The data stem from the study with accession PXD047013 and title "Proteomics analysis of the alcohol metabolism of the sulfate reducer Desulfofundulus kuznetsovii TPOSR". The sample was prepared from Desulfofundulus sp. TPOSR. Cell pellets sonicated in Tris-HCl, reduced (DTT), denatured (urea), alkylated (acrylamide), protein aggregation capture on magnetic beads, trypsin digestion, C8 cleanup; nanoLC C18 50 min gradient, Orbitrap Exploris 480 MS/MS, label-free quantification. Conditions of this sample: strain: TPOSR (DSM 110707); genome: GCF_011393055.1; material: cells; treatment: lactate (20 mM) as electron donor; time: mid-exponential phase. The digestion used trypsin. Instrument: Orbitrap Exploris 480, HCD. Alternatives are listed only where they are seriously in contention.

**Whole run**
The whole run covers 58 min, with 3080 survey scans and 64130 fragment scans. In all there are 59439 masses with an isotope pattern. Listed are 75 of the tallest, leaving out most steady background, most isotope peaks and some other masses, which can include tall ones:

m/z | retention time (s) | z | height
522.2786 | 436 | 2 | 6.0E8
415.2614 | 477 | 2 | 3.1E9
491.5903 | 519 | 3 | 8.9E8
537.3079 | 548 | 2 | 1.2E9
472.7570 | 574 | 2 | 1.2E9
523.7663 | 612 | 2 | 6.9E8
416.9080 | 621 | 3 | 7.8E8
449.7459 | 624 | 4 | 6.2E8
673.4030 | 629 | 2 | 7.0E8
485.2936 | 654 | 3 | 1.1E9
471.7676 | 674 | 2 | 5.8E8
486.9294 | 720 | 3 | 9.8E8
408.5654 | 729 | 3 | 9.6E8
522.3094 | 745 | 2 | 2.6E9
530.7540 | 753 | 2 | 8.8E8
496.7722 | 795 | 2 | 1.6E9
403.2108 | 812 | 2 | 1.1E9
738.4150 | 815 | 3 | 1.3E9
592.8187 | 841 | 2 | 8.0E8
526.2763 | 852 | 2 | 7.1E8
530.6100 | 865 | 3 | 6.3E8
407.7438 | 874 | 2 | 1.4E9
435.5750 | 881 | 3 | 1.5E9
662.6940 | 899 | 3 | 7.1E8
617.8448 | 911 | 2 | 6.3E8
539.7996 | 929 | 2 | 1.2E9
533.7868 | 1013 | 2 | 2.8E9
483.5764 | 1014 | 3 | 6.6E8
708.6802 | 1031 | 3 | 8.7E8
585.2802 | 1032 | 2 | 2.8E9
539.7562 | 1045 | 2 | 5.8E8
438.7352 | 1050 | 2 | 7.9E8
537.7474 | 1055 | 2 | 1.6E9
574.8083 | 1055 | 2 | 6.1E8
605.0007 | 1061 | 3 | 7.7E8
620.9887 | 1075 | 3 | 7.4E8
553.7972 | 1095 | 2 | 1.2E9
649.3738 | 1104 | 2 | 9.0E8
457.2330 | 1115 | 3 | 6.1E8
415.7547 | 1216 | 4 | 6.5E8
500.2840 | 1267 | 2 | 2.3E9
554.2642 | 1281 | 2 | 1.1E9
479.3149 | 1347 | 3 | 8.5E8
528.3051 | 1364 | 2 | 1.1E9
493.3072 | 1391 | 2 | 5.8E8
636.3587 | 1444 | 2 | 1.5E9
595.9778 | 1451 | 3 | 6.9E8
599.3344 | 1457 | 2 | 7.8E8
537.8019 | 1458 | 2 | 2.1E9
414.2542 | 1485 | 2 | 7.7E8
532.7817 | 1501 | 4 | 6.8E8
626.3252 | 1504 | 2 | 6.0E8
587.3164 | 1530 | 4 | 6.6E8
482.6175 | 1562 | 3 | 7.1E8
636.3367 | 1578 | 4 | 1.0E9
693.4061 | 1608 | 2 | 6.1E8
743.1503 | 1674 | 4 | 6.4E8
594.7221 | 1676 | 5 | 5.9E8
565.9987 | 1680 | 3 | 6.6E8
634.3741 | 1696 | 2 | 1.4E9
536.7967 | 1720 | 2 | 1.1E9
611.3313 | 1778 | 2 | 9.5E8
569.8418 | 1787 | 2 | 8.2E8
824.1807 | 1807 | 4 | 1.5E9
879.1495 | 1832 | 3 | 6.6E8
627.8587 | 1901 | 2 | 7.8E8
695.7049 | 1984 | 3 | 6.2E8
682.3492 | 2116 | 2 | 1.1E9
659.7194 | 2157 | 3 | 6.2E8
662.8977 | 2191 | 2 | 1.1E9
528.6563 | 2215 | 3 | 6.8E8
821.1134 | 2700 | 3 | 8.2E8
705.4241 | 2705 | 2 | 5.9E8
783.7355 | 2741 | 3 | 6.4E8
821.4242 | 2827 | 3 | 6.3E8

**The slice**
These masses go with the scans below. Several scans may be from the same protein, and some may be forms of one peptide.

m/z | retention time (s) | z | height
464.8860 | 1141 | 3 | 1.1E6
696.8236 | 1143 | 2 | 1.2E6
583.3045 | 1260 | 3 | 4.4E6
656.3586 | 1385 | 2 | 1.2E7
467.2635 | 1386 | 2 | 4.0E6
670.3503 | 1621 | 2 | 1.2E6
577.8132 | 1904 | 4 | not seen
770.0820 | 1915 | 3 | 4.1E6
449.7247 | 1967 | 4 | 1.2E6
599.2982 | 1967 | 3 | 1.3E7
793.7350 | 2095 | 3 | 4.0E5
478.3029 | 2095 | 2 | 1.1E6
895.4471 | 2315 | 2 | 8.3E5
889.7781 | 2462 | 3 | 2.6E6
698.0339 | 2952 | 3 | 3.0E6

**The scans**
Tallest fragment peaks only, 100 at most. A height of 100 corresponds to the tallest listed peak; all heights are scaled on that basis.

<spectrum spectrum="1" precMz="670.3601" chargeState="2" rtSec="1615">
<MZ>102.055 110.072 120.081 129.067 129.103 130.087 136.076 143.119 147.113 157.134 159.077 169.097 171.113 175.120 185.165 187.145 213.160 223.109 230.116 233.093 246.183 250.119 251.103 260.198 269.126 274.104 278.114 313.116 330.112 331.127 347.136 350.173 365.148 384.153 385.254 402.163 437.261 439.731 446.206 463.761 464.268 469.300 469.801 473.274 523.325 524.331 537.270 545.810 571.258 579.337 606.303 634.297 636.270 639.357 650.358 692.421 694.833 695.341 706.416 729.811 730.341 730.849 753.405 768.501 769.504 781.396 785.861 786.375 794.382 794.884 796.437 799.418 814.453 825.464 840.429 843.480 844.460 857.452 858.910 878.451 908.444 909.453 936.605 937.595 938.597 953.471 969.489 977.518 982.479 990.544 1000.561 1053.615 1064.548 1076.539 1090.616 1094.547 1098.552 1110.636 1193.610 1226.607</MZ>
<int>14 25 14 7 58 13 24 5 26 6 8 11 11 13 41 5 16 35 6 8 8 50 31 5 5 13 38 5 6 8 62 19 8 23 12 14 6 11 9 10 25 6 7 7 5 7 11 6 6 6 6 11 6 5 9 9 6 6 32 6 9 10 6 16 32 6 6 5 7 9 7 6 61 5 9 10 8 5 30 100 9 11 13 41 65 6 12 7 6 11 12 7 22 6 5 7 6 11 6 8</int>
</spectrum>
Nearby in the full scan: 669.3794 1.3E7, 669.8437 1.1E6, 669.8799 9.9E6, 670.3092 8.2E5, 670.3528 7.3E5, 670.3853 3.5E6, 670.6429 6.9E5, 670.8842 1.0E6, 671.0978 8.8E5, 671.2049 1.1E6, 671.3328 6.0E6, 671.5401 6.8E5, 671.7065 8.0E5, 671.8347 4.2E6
Best match: SYVFHPYSLVK 99%
From: Peptide chain release factor 2 (prfB, A0A1M6BZA1, Desulfofundulus thermosubterraneus)
Peak assignments: [(147.11, "y1+"), (246.18, "y2+"), (706.42, "y6+"), (843.48, "y7+"), (990.54, "y8+"), (251.10, "b2+"), (350.17, "b3+"), (634.30, "b5+"), (1094.55, "b9+"), (1193.61, "b10+"), (129.10, "y1-H2O+"), (130.09, "y1-NH3+"), (825.46, "y7-H2O+"), (233.09, "b2-H2O+"), (1076.54, "b9-H2O+"), (223.11, "a2+"), (606.30, "a5+"), (110.07, "Imm-H"), (120.08, "Imm-F"), (136.08, "Imm-Y")]

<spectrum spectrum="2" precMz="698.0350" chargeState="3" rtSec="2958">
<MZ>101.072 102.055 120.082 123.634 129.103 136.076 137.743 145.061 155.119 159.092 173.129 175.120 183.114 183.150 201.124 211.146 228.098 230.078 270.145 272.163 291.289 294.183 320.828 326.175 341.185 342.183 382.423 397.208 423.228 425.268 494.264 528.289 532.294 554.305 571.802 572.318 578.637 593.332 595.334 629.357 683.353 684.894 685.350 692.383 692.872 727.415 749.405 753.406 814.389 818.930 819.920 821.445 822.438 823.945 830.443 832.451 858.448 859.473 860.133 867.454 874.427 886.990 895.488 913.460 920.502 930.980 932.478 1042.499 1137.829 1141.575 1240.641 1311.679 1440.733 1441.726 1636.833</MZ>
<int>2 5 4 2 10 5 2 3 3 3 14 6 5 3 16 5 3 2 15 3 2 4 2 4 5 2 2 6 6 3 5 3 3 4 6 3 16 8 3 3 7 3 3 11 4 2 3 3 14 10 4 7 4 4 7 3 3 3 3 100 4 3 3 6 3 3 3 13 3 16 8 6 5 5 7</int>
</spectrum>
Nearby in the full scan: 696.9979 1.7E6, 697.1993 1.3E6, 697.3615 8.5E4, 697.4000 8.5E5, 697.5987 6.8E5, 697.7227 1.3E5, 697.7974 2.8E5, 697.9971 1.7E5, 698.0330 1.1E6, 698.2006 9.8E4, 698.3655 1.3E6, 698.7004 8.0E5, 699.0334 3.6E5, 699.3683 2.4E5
Best match: ISSAPPVEAVVEVMEEHLR 99%
From: Pyruvate-formate lyase-activating enzyme (SAMN02745219_02035, A0A1M6HLA4, Desulfofundulus thermosubterraneus)
Peak assignments: [(175.12, "y1+"), (425.27, "y3+"), (554.31, "y4+"), (683.35, "y5+"), (342.18, "y5++"), (814.39, "y6+"), (913.46, "y7+"), (1042.50, "y8+"), (1141.58, "y9+"), (1240.64, "y10+"), (1311.68, "y11+"), (1440.73, "y12+"), (1636.83, "y14+"), (818.93, "y14++"), (867.45, "y15++"), (201.12, "b2+"), (858.45, "y15-H2O++"), (183.11, "b2-H2O+"), (270.15, "b3-H2O+"), (341.19, "b4-H2O+"), (173.13, "a2+"), (294.18, "int PPV"), (326.18, "int PVE"), (397.21, "int PVEA"), (423.23, "int PPVE"), (494.26, "int PPVEA"), (593.33, "int PPVEAV"), (102.06, "Imm-E"), (1441.73, "y12+ M+1")]

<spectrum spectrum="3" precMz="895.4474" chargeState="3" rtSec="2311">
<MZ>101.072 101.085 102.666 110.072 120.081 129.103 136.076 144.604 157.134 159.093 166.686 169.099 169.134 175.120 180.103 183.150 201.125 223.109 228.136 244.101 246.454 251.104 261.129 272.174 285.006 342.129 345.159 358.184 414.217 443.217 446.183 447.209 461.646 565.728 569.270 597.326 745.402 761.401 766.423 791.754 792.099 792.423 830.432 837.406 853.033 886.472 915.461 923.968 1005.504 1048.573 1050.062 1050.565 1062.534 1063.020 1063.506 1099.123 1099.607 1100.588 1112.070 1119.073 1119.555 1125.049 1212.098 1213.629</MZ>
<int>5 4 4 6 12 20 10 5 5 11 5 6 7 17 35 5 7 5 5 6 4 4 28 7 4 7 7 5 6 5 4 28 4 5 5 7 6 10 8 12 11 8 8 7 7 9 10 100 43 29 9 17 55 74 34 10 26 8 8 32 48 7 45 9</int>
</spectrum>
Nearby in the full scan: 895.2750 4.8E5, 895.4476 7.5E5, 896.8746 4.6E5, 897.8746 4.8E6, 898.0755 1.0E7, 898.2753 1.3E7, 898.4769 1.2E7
Best match: LM[Oxidation]WLNYPNNPVAVSANREFFER picked at isotope +1 90%
From: Aminotransferase (SAMN02745219_00355, A0A1M6B9D4, Desulfofundulus thermosubterraneus)
Peak assignments: [(175.12, "y1+"), (761.40, "y13++"), (923.97, "y16++"), (1005.50, "y17++"), (1062.53, "y18++"), (1119.07, "y19++"), (1212.10, "y20++"), (261.13, "b2+"), (447.21, "b3+"), (837.41, "b6+"), (915.46, "y16-NH3++"), (228.14, "int LN"), (414.22, "int WLN"), (120.08, "Imm-F"), (136.08, "Imm-Y"), (159.09, "Imm-W")]

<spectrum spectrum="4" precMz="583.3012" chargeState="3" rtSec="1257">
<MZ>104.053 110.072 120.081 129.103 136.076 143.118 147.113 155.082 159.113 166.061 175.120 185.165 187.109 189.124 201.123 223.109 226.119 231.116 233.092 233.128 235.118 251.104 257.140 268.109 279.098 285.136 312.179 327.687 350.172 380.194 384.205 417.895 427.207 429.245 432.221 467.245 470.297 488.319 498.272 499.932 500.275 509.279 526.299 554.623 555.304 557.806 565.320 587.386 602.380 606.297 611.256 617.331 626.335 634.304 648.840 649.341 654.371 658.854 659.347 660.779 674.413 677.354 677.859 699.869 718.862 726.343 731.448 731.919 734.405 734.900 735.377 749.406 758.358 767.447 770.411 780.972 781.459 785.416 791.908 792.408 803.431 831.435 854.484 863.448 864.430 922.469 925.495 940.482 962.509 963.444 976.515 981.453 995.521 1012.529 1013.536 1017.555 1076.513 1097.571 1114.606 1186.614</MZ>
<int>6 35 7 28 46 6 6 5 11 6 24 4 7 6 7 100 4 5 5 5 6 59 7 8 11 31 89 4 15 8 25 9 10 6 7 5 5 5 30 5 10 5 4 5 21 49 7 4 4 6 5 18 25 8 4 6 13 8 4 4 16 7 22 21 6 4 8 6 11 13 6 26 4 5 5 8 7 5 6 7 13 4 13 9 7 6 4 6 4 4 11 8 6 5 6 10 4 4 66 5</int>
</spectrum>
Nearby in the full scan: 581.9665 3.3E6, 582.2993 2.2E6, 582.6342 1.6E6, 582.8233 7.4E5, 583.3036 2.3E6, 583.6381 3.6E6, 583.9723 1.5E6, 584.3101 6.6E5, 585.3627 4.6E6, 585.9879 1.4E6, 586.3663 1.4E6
Against scan 1, this peptide measures about 408.18 Da heavier. The peaks in common include scan 1's b2+, b3+ and b5+. Moved by the same mass: scan 1's y2+ to 654.37 (y5+ here), y6+ to 1114.61 (y9+ here).
Best match: SYVFHPYSLVKDHR 90%
From: Peptide chain release factor 2 (prfB, A0A1M6BZA1, Desulfofundulus thermosubterraneus)
Peak assignments: [(175.12, "y1+"), (312.18, "y2+"), (427.21, "y3+"), (555.30, "y4+"), (654.37, "y5+"), (327.69, "y5++"), (767.45, "y6+"), (854.48, "y7+"), (1017.56, "y8+"), (509.28, "y8++"), (1114.61, "y9+"), (557.81, "y9++"), (626.34, "y10++"), (699.87, "y11++"), (749.41, "y12++"), (251.10, "b2+"), (350.17, "b3+"), (634.30, "b5+"), (981.45, "b8+"), (718.86, "b12++"), (500.28, "y8-H2O++"), (1097.57, "y9-NH3+"), (617.33, "y10-H2O++"), (233.09, "b2-H2O+"), (963.44, "b8-H2O+"), (1076.51, "b9-H2O+"), (223.11, "a2+"), (201.12, "int SL"), (235.12, "int HP"), (257.14, "int FH-CO"), (285.14, "int FH"), (384.21, "int VFH"), (110.07, "Imm-H"), (120.08, "Imm-F"), (136.08, "Imm-Y")]

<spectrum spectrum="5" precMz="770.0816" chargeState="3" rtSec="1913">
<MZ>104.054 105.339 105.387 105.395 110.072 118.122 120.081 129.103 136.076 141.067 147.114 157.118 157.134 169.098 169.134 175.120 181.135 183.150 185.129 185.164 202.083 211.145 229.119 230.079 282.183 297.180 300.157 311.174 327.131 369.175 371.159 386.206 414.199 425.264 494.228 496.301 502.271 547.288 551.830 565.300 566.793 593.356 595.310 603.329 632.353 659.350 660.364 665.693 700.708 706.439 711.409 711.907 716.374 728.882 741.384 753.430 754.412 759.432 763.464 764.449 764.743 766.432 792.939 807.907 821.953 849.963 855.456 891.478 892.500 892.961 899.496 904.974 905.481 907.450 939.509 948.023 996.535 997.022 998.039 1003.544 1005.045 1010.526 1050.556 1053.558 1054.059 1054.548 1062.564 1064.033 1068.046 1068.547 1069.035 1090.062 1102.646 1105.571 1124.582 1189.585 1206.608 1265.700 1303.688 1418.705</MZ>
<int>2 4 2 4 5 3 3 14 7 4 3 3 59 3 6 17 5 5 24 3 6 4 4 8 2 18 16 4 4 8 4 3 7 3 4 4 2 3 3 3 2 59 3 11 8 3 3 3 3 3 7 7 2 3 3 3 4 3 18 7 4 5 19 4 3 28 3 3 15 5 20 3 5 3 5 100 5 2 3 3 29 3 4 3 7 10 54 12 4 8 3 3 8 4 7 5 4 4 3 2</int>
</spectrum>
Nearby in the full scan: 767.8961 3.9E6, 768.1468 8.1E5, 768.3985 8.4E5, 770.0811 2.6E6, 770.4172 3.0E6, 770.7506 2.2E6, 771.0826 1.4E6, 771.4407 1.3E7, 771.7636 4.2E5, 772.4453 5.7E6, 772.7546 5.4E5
Best match: none found

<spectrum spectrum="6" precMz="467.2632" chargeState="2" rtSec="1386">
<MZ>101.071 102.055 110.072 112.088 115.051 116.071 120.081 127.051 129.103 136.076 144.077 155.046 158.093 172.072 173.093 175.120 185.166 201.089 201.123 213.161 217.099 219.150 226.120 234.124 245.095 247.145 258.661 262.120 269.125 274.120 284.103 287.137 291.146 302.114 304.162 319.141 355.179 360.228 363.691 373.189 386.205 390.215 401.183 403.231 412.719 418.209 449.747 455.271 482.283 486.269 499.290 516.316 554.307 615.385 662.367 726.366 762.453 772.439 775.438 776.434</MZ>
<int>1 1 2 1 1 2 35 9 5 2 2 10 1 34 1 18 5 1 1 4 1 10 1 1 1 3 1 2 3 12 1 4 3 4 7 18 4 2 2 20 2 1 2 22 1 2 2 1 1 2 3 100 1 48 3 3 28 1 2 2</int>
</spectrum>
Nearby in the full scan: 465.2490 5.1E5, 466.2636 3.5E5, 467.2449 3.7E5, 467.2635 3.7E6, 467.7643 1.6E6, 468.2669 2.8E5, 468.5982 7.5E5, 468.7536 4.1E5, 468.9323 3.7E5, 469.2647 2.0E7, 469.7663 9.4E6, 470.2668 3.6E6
Best match: GNFVLVER 99%
From: Pyruvate-formate lyase-activating enzyme (SAMN02745219_02035, A0A1M6HLA4, Desulfofundulus thermosubterraneus)
Peak assignments: [(175.12, "y1+"), (304.16, "y2+"), (403.23, "y3+"), (516.32, "y4+"), (258.66, "y4++"), (615.39, "y5+"), (762.45, "y6+"), (172.07, "b2+"), (319.14, "b3+"), (418.21, "b4+"), (158.09, "y1-NH3+"), (287.14, "y2-NH3+"), (386.21, "y3-NH3+"), (499.29, "y4-NH3+"), (155.05, "b2-NH3+"), (302.11, "b3-NH3+"), (401.18, "b4-NH3+"), (144.08, "a2+"), (291.15, "a3+"), (390.22, "a4+"), (185.17, "int VL-CO"), (213.16, "int VL"), (219.15, "int FV-CO"), (234.12, "int NF-CO"), (247.15, "int FV"), (262.12, "int NF"), (360.23, "int FVL"), (102.06, "Imm-E"), (112.09, "Imm-R-NH3"), (120.08, "Imm-F")]

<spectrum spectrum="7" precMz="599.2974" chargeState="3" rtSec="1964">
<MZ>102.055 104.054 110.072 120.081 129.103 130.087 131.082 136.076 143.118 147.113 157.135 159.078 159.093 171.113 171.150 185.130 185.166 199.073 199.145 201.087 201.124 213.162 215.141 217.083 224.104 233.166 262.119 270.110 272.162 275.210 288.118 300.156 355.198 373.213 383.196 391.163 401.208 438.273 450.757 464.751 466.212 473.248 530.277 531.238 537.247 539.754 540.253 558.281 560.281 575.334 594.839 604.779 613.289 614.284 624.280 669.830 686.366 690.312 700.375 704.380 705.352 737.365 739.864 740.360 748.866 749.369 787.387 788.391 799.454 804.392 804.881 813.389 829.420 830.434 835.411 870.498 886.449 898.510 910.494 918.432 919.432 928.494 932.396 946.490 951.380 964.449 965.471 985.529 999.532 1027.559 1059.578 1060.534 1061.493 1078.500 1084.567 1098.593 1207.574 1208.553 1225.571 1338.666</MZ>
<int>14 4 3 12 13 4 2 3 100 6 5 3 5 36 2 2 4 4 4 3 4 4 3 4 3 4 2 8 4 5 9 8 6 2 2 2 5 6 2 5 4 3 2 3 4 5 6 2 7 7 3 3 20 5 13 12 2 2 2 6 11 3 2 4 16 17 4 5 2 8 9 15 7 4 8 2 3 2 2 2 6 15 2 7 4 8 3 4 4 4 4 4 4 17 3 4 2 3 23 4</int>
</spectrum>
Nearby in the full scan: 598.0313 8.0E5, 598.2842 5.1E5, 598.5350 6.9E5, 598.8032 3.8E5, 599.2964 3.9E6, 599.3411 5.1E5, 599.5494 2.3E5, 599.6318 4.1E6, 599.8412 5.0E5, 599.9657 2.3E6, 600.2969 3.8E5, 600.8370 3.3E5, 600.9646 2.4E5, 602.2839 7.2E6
Best match: GLESAIFNEMEHYKK 99%
From: Aminotransferase (SAMN02745219_00355, A0A1M6B9D4, Desulfofundulus thermosubterraneus)
Peak assignments: [(147.11, "y1+"), (275.21, "y2+"), (438.27, "y3+"), (575.33, "y4+"), (704.38, "y5+"), (835.41, "y6+"), (964.45, "y7+"), (1078.50, "y8+"), (539.75, "y8++"), (1225.57, "y9+"), (613.29, "y9++"), (1338.67, "y10+"), (669.83, "y10++"), (705.35, "y11++"), (748.87, "y12++"), (813.39, "y13++"), (171.11, "b2+"), (300.16, "b3+"), (129.10, "y1-H2O+"), (130.09, "y1-NH3+"), (686.37, "y5-H2O+"), (531.24, "y8-NH3++"), (1207.57, "y9-H2O+"), (1208.55, "y9-NH3+"), (604.78, "y9-NH3++"), (739.86, "y12-H2O++"), (740.36, "y12-NH3++"), (804.39, "y13-H2O++"), (804.88, "y13-NH3++"), (700.38, "b7-H2O+"), (143.12, "a2+"), (272.16, "a3+"), (131.08, "int SA-CO"), (157.14, "int AI-CO"), (159.08, "int SA"), (185.13, "int AI"), (199.07, "int ES-H2O"), (217.08, "int ES"), (262.12, "int FN"), (270.11, "int ESA-H2O"), (288.12, "int ESA"), (391.16, "int FNE"), (102.06, "Imm-E"), (104.05, "Imm-M"), (110.07, "Imm-H"), (120.08, "Imm-F"), (136.08, "Imm-Y"), (540.25, "y8++ M+1"), (749.37, "y12++ M+1")]

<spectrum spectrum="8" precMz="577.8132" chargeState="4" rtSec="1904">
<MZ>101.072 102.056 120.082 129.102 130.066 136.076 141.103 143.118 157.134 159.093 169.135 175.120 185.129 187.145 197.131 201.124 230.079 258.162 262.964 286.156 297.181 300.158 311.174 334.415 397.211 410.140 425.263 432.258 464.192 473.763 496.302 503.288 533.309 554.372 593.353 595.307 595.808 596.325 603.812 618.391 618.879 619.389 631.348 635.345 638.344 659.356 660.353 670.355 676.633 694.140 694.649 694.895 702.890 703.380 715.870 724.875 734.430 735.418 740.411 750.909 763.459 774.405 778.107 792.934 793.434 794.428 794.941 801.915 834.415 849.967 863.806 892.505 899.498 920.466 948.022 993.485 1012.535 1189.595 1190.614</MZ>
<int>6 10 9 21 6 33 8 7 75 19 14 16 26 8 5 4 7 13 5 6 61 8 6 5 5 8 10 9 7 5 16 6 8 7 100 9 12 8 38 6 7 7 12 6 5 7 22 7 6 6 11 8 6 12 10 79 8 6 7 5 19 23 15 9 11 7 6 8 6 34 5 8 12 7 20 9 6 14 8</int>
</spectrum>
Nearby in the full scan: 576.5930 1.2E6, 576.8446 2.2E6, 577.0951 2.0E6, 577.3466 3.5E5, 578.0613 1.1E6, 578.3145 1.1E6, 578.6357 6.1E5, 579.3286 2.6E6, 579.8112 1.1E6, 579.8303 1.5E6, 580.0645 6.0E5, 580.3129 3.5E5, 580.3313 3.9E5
Best match: no reliable match

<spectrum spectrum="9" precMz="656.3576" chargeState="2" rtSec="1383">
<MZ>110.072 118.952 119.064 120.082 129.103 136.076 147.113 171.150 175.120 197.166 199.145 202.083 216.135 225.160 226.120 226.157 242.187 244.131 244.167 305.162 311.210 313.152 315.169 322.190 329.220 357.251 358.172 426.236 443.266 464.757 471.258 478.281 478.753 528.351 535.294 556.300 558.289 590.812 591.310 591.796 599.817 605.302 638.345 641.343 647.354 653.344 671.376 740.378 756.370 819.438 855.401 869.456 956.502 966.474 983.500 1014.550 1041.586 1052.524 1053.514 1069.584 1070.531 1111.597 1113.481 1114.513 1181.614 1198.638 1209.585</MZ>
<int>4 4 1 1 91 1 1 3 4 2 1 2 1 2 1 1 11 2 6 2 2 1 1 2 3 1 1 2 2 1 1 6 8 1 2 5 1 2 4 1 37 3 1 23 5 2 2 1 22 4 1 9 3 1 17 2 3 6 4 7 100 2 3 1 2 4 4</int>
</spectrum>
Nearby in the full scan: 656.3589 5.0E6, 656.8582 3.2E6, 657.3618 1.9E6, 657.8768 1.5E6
Best match: IKSNIDYGVFR 99%
From: Aminotransferase (SAMN02745219_00355, A0A1M6B9D4, Desulfofundulus thermosubterraneus)
Peak assignments: [(175.12, "y1+"), (322.19, "y2+"), (478.28, "y4+"), (641.34, "y5+"), (756.37, "y6+"), (869.46, "y7+"), (983.50, "y8+"), (1070.53, "y9+"), (1198.64, "y10+"), (599.82, "y10++"), (242.19, "b2+"), (329.22, "b3+"), (443.27, "b4+"), (671.38, "b6+"), (305.16, "y2-NH3+"), (966.47, "y8-NH3+"), (1052.52, "y9-H2O+"), (1053.51, "y9-NH3+"), (590.81, "y10-H2O++"), (591.31, "y10-NH3++"), (225.16, "b2-NH3+"), (311.21, "b3-H2O+"), (426.24, "b4-NH3+"), (647.35, "precursor-H2O++"), (202.08, "int SN"), (216.14, "int KS"), (315.17, "int SNI"), (120.08, "Imm-F"), (136.08, "Imm-Y")]

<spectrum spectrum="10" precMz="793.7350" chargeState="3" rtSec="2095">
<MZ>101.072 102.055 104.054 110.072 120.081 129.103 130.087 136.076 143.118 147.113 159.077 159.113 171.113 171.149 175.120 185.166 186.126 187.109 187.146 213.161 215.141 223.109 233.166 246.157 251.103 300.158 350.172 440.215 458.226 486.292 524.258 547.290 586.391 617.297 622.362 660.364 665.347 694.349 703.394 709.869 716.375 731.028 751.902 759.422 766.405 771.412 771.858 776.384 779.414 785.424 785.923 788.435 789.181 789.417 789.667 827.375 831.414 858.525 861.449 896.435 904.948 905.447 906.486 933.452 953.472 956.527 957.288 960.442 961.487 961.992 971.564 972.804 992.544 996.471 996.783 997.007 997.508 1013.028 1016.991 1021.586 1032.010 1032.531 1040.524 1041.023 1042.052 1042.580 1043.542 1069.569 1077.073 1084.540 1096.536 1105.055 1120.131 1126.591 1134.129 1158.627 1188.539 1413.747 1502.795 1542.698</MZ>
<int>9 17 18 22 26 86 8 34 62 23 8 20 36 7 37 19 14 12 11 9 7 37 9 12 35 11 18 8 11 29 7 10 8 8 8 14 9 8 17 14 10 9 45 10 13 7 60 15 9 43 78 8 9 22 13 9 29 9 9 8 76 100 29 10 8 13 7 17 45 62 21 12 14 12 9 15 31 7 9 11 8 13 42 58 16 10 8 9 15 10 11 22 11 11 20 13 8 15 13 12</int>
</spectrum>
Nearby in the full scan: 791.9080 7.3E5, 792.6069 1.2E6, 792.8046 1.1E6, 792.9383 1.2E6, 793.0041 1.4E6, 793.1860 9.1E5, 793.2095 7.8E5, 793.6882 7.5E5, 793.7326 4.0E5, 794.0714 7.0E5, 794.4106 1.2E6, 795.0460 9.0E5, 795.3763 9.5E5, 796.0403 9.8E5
Against scan 7, the neutral mass is about 583.31 Da heavier. Recurring here: that scan's b2+ and b3+. Shifted by that mass, divided by the ion's charge: scan 7's y2+ to 858.53 (y7+ here), y3+ to 1021.59 (y8+ here), y4+ to 1158.63 (y9+ here), y8++ to 831.41 (y13++ here), y9++ to 904.95 (y14++ here).
Best match: GLESAIFNEMEHYKKQVEAR 99%
From: Aminotransferase (SAMN02745219_00355, A0A1M6B9D4, Desulfofundulus thermosubterraneus)
Peak assignments: [(175.12, "y1+"), (246.16, "y2+"), (858.53, "y7+"), (1021.59, "y8+"), (1158.63, "y9+"), (709.87, "y11++"), (831.41, "y13++"), (904.95, "y14++"), (961.49, "y15++"), (997.01, "y16++"), (1040.52, "y17++"), (1105.06, "y18++"), (171.11, "b2+"), (300.16, "b3+"), (458.23, "b5+"), (953.47, "b16++"), (896.44, "y14-NH3++"), (1032.01, "y17-NH3++"), (1096.54, "y18-NH3++"), (440.22, "b5-H2O+"), (143.12, "a2+"), (101.07, "Imm-Q"), (102.06, "Imm-E"), (104.05, "Imm-M"), (110.07, "Imm-H"), (120.08, "Imm-F"), (136.08, "Imm-Y"), (905.45, "y14++ M+1"), (961.99, "y15++ M+1"), (997.51, "y16++ M+1"), (1041.02, "y17++ M+1")]

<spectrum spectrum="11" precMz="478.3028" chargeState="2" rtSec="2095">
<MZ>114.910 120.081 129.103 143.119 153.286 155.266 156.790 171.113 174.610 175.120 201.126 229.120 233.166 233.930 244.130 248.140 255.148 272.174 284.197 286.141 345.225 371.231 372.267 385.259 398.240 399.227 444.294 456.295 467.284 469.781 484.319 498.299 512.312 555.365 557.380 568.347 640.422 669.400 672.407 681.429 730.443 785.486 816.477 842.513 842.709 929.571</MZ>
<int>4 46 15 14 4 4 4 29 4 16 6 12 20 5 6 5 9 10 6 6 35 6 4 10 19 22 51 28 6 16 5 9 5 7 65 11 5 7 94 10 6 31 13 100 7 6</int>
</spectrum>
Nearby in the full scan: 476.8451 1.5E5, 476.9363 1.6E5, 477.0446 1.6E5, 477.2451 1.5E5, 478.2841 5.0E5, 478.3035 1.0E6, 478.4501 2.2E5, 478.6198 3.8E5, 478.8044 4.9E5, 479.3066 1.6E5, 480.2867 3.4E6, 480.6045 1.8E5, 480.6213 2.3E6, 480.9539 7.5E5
Best match: LGLDLVGLR 99%
From: mRNA interferase RelE/StbE (SAMN02745219_03323, A0A1M6M411, Desulfofundulus thermosubterraneus)
Peak assignments: [(175.12, "y1+"), (345.23, "y3+"), (444.29, "y4+"), (557.38, "y5+"), (672.41, "y6+"), (785.49, "y7+"), (842.51, "y8+"), (171.11, "b2+"), (284.20, "b3+"), (399.23, "b4+"), (512.31, "b5+"), (143.12, "a2+"), (371.23, "a4+"), (201.13, "int LD-CO"), (229.12, "int LD"), (286.14, "int GLD")]

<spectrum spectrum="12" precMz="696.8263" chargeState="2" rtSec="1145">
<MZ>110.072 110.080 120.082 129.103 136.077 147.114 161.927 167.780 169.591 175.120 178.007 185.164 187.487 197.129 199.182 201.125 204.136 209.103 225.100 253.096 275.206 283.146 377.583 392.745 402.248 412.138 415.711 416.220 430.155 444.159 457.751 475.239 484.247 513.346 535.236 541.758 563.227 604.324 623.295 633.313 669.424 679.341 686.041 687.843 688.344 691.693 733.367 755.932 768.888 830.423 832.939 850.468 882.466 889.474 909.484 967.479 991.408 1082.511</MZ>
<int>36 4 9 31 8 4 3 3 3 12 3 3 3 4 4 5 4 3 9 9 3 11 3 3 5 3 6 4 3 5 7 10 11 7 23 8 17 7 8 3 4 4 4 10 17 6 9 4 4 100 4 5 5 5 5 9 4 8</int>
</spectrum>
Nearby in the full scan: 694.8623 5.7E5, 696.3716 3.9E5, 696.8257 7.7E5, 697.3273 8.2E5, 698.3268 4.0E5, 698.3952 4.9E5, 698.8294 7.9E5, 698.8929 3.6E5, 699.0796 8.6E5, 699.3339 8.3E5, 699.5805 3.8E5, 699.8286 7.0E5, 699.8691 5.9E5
Best match: FYDHPEMAAVGR 99%
From: Pyruvate-formate lyase-activating enzyme (SAMN02745219_02035, A0A1M6HLA4, Desulfofundulus thermosubterraneus)
Peak assignments: [(175.12, "y1+"), (402.25, "y4+"), (604.32, "y6+"), (733.37, "y7+"), (830.42, "y8+"), (415.71, "y8++"), (967.48, "y9+"), (484.25, "y9++"), (1082.51, "y10+"), (541.76, "y10++"), (623.30, "y11++"), (563.23, "b4+"), (991.41, "b8+"), (475.24, "y9-H2O++"), (283.15, "a2+"), (535.24, "a4+"), (225.10, "int DH-CO"), (253.10, "int DH"), (110.07, "Imm-H"), (120.08, "Imm-F"), (136.08, "Imm-Y")]

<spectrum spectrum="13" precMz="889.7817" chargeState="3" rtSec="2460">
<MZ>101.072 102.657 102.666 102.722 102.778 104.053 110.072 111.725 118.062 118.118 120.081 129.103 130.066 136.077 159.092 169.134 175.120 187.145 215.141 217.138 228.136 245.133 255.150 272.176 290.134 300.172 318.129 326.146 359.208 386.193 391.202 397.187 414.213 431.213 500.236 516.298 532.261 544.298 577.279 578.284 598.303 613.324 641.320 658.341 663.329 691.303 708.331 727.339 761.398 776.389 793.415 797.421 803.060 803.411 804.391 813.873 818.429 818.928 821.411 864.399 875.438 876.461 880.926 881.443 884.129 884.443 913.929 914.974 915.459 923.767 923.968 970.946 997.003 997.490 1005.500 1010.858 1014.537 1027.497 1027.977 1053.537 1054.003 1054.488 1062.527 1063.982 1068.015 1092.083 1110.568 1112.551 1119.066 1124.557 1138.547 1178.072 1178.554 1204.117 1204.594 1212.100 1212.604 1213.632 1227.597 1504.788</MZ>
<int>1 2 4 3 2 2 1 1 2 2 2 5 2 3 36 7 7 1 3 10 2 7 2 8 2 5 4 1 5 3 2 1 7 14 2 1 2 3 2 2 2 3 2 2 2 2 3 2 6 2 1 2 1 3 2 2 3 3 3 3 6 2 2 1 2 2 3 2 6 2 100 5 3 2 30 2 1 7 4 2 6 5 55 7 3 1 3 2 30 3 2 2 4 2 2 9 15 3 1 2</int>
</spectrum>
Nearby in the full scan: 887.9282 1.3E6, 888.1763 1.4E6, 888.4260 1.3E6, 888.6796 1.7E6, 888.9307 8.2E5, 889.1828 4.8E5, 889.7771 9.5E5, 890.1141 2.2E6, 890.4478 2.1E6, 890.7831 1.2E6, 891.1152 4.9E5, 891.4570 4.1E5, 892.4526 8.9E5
Best match: LMWLNYPNNPVAVSANREFFER 99%
From: Aminotransferase (SAMN02745219_00355, A0A1M6B9D4, Desulfofundulus thermosubterraneus)
Peak assignments: [(175.12, "y1+"), (598.30, "y4+"), (727.34, "y5+"), (997.49, "y7+"), (578.28, "y9++"), (663.33, "y11++"), (761.40, "y13++"), (818.43, "y14++"), (875.44, "y15++"), (923.97, "y16++"), (1005.50, "y17++"), (1062.53, "y18++"), (1119.07, "y19++"), (1212.10, "y20++"), (245.13, "b2+"), (431.21, "b3+"), (544.30, "b4+"), (658.34, "b5+"), (821.41, "b6+"), (1138.55, "y9-NH3+"), (914.97, "y16-H2O++"), (915.46, "y16-NH3++"), (1054.00, "y18-NH3++"), (641.32, "b5-NH3+"), (217.14, "a2+"), (793.42, "a6+"), (228.14, "int LN"), (272.18, "int WL-CO"), (290.13, "int MW-CO"), (300.17, "int WL"), (318.13, "int MW"), (326.15, "int PNN"), (391.20, "int LNY"), (414.21, "int WLN"), (577.28, "int WLNY"), (104.05, "Imm-M"), (120.08, "Imm-F"), (136.08, "Imm-Y"), (159.09, "Imm-W"), (818.93, "y14++ M+1"), (1212.60, "y20++ M+1")]

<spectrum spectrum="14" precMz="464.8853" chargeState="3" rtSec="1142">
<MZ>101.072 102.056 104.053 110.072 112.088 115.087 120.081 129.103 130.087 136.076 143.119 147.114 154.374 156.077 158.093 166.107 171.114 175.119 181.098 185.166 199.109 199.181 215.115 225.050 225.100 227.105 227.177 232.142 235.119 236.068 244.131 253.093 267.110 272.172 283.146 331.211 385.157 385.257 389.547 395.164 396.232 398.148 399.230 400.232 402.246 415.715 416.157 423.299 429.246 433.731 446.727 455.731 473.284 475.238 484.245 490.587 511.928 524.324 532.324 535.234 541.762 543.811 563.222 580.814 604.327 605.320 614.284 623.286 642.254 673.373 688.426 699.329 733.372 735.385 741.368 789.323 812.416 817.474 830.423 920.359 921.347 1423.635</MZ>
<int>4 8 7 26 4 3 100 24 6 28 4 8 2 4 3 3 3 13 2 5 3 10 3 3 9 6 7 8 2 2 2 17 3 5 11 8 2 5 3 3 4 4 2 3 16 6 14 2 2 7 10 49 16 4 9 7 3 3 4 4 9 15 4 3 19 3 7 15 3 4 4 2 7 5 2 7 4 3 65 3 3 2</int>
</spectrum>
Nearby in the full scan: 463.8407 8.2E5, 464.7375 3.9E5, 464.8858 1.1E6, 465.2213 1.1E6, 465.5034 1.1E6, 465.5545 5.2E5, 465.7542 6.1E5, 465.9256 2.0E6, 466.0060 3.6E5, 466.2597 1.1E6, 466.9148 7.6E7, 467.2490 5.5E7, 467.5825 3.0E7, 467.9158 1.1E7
The same neutral mass as scan 12, at another charge and at about the same time. The peaks in common include scan 12's y4+, y6+, y7+, y8+, y8++, y9++, y10++ and y11++.
Best match: FYDHPEMAAVGR 99%
From: Pyruvate-formate lyase-activating enzyme (SAMN02745219_02035, A0A1M6HLA4, Desulfofundulus thermosubterraneus)
Peak assignments: [(175.12, "y1+"), (232.14, "y2+"), (331.21, "y3+"), (166.11, "y3++"), (402.25, "y4+"), (473.28, "y5+"), (604.33, "y6+"), (733.37, "y7+"), (830.42, "y8+"), (415.72, "y8++"), (484.25, "y9++"), (541.76, "y10++"), (623.29, "y11++"), (563.22, "b4+"), (789.32, "b6+"), (395.16, "b6++"), (920.36, "b7+"), (158.09, "y1-NH3+"), (215.12, "y2-NH3+"), (812.42, "y8-H2O+"), (475.24, "y9-H2O++"), (614.28, "y11-H2O++"), (283.15, "a2+"), (535.23, "a4+"), (143.12, "int AV-CO"), (171.11, "int AV"), (199.11, "int PE-CO"), (225.10, "int DH-CO"), (227.11, "int PE"), (235.12, "int HP"), (253.09, "int DH"), (416.16, "int YDH"), (102.06, "Imm-E"), (104.05, "Imm-M"), (110.07, "Imm-H"), (112.09, "Imm-R-NH3"), (120.08, "Imm-F"), (136.08, "Imm-Y")]

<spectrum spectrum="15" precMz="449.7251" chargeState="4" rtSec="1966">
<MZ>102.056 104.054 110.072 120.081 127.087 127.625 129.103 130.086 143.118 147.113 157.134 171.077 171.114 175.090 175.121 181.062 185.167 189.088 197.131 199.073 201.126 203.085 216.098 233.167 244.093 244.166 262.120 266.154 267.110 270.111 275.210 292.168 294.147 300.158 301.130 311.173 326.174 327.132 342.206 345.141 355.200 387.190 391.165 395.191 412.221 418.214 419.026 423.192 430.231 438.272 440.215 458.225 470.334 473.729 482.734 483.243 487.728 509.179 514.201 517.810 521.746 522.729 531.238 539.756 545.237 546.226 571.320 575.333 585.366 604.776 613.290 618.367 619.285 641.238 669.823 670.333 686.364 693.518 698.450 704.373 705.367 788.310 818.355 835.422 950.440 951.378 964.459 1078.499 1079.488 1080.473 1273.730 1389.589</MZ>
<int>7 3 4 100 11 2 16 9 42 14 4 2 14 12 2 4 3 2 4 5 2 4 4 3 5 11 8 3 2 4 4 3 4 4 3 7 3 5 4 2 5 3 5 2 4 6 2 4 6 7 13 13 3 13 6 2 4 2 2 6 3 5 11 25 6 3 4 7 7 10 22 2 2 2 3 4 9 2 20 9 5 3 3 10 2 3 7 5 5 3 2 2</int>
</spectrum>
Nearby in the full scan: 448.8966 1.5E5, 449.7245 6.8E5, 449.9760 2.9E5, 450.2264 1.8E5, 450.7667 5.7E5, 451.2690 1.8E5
The same neutral mass as scan 7, at another charge and at about the same time. Recurring here: that scan's y4+, y5+, y6+, y7+, y8+, y8++, y9++ and y10++.
Best match: GLESAIFNEMEHYKK 99%
From: Aminotransferase (SAMN02745219_00355, A0A1M6B9D4, Desulfofundulus thermosubterraneus)
Peak assignments: [(147.11, "y1+"), (275.21, "y2+"), (438.27, "y3+"), (575.33, "y4+"), (704.37, "y5+"), (835.42, "y6+"), (418.21, "y6++"), (964.46, "y7+"), (482.73, "y7++"), (1078.50, "y8+"), (539.76, "y8++"), (613.29, "y9++"), (669.82, "y10++"), (171.11, "b2+"), (300.16, "b3+"), (387.19, "b4+"), (458.23, "b5+"), (571.32, "b6+"), (129.10, "y1-H2O+"), (130.09, "y1-NH3+"), (686.36, "y5-H2O+"), (473.73, "y7-H2O++"), (531.24, "y8-NH3++"), (604.78, "y9-NH3++"), (440.22, "b5-H2O+"), (143.12, "a2+"), (430.23, "a5+"), (216.10, "int NE-CO"), (244.09, "int NE"), (262.12, "int FN"), (267.11, "int EH"), (292.17, "int YK"), (301.13, "int HY"), (391.17, "int FNE"), (102.06, "Imm-E"), (104.05, "Imm-M"), (110.07, "Imm-H"), (120.08, "Imm-F")]

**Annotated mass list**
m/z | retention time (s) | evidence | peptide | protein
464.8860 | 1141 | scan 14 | FYDHPEMAAVGR | Pyruvate-formate lyase-activating enzyme (A0A1M6HLA4)
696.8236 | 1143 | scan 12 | FYDHPEMAAVGR | Pyruvate-formate lyase-activating enzyme (A0A1M6HLA4)
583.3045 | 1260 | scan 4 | SYVFHPYSLVKDHR | prfB
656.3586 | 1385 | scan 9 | IKSNIDYGVFR | Aminotransferase (A0A1M6B9D4)
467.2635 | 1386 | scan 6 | GNFVLVER | Pyruvate-formate lyase-activating enzyme (A0A1M6HLA4)
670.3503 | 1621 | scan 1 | SYVFHPYSLVK | prfB
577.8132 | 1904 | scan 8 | unknown | -
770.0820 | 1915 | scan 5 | unknown | -
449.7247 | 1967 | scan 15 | GLESAIFNEMEHYKK | Aminotransferase (A0A1M6B9D4)
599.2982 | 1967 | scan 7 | GLESAIFNEMEHYKK | Aminotransferase (A0A1M6B9D4)
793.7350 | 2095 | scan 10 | GLESAIFNEMEHYKKQVEAR | Aminotransferase (A0A1M6B9D4)
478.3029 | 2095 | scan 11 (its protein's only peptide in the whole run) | LGLDLVGLR | mRNA interferase RelE/StbE (A0A1M6M411) (rests on one peptide)
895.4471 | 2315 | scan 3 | LM[Oxidation]WLNYPNNPVAVSANREFFER picked at isotope +1 | Aminotransferase (A0A1M6B9D4)
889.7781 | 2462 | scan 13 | LMWLNYPNNPVAVSANREFFER | Aminotransferase (A0A1M6B9D4)
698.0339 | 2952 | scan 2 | ISSAPPVEAVVEVMEEHLR | Pyruvate-formate lyase-activating enzyme (A0A1M6HLA4)

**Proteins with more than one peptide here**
- Scans 1 and 4: 2 peptides of Peptide chain release factor 2 (prfB, A0A1M6BZA1, Desulfofundulus thermosubterraneus). These scans cover residues 285-298 of its 328 residues.
- Scans 2, 6, 12 and 14: 3 peptides of Pyruvate-formate lyase-activating enzyme (SAMN02745219_02035, A0A1M6HLA4, Desulfofundulus thermosubterraneus). These scans cover residues 13-24, 61-68 and 213-231 of its 414 residues.
- Scans 3, 7, 9, 10, 13 and 15: 4 peptides of Aminotransferase (SAMN02745219_00355, A0A1M6B9D4, Desulfofundulus thermosubterraneus). These scans cover residues 9-28, 167-188 and 262-272 of its 388 residues.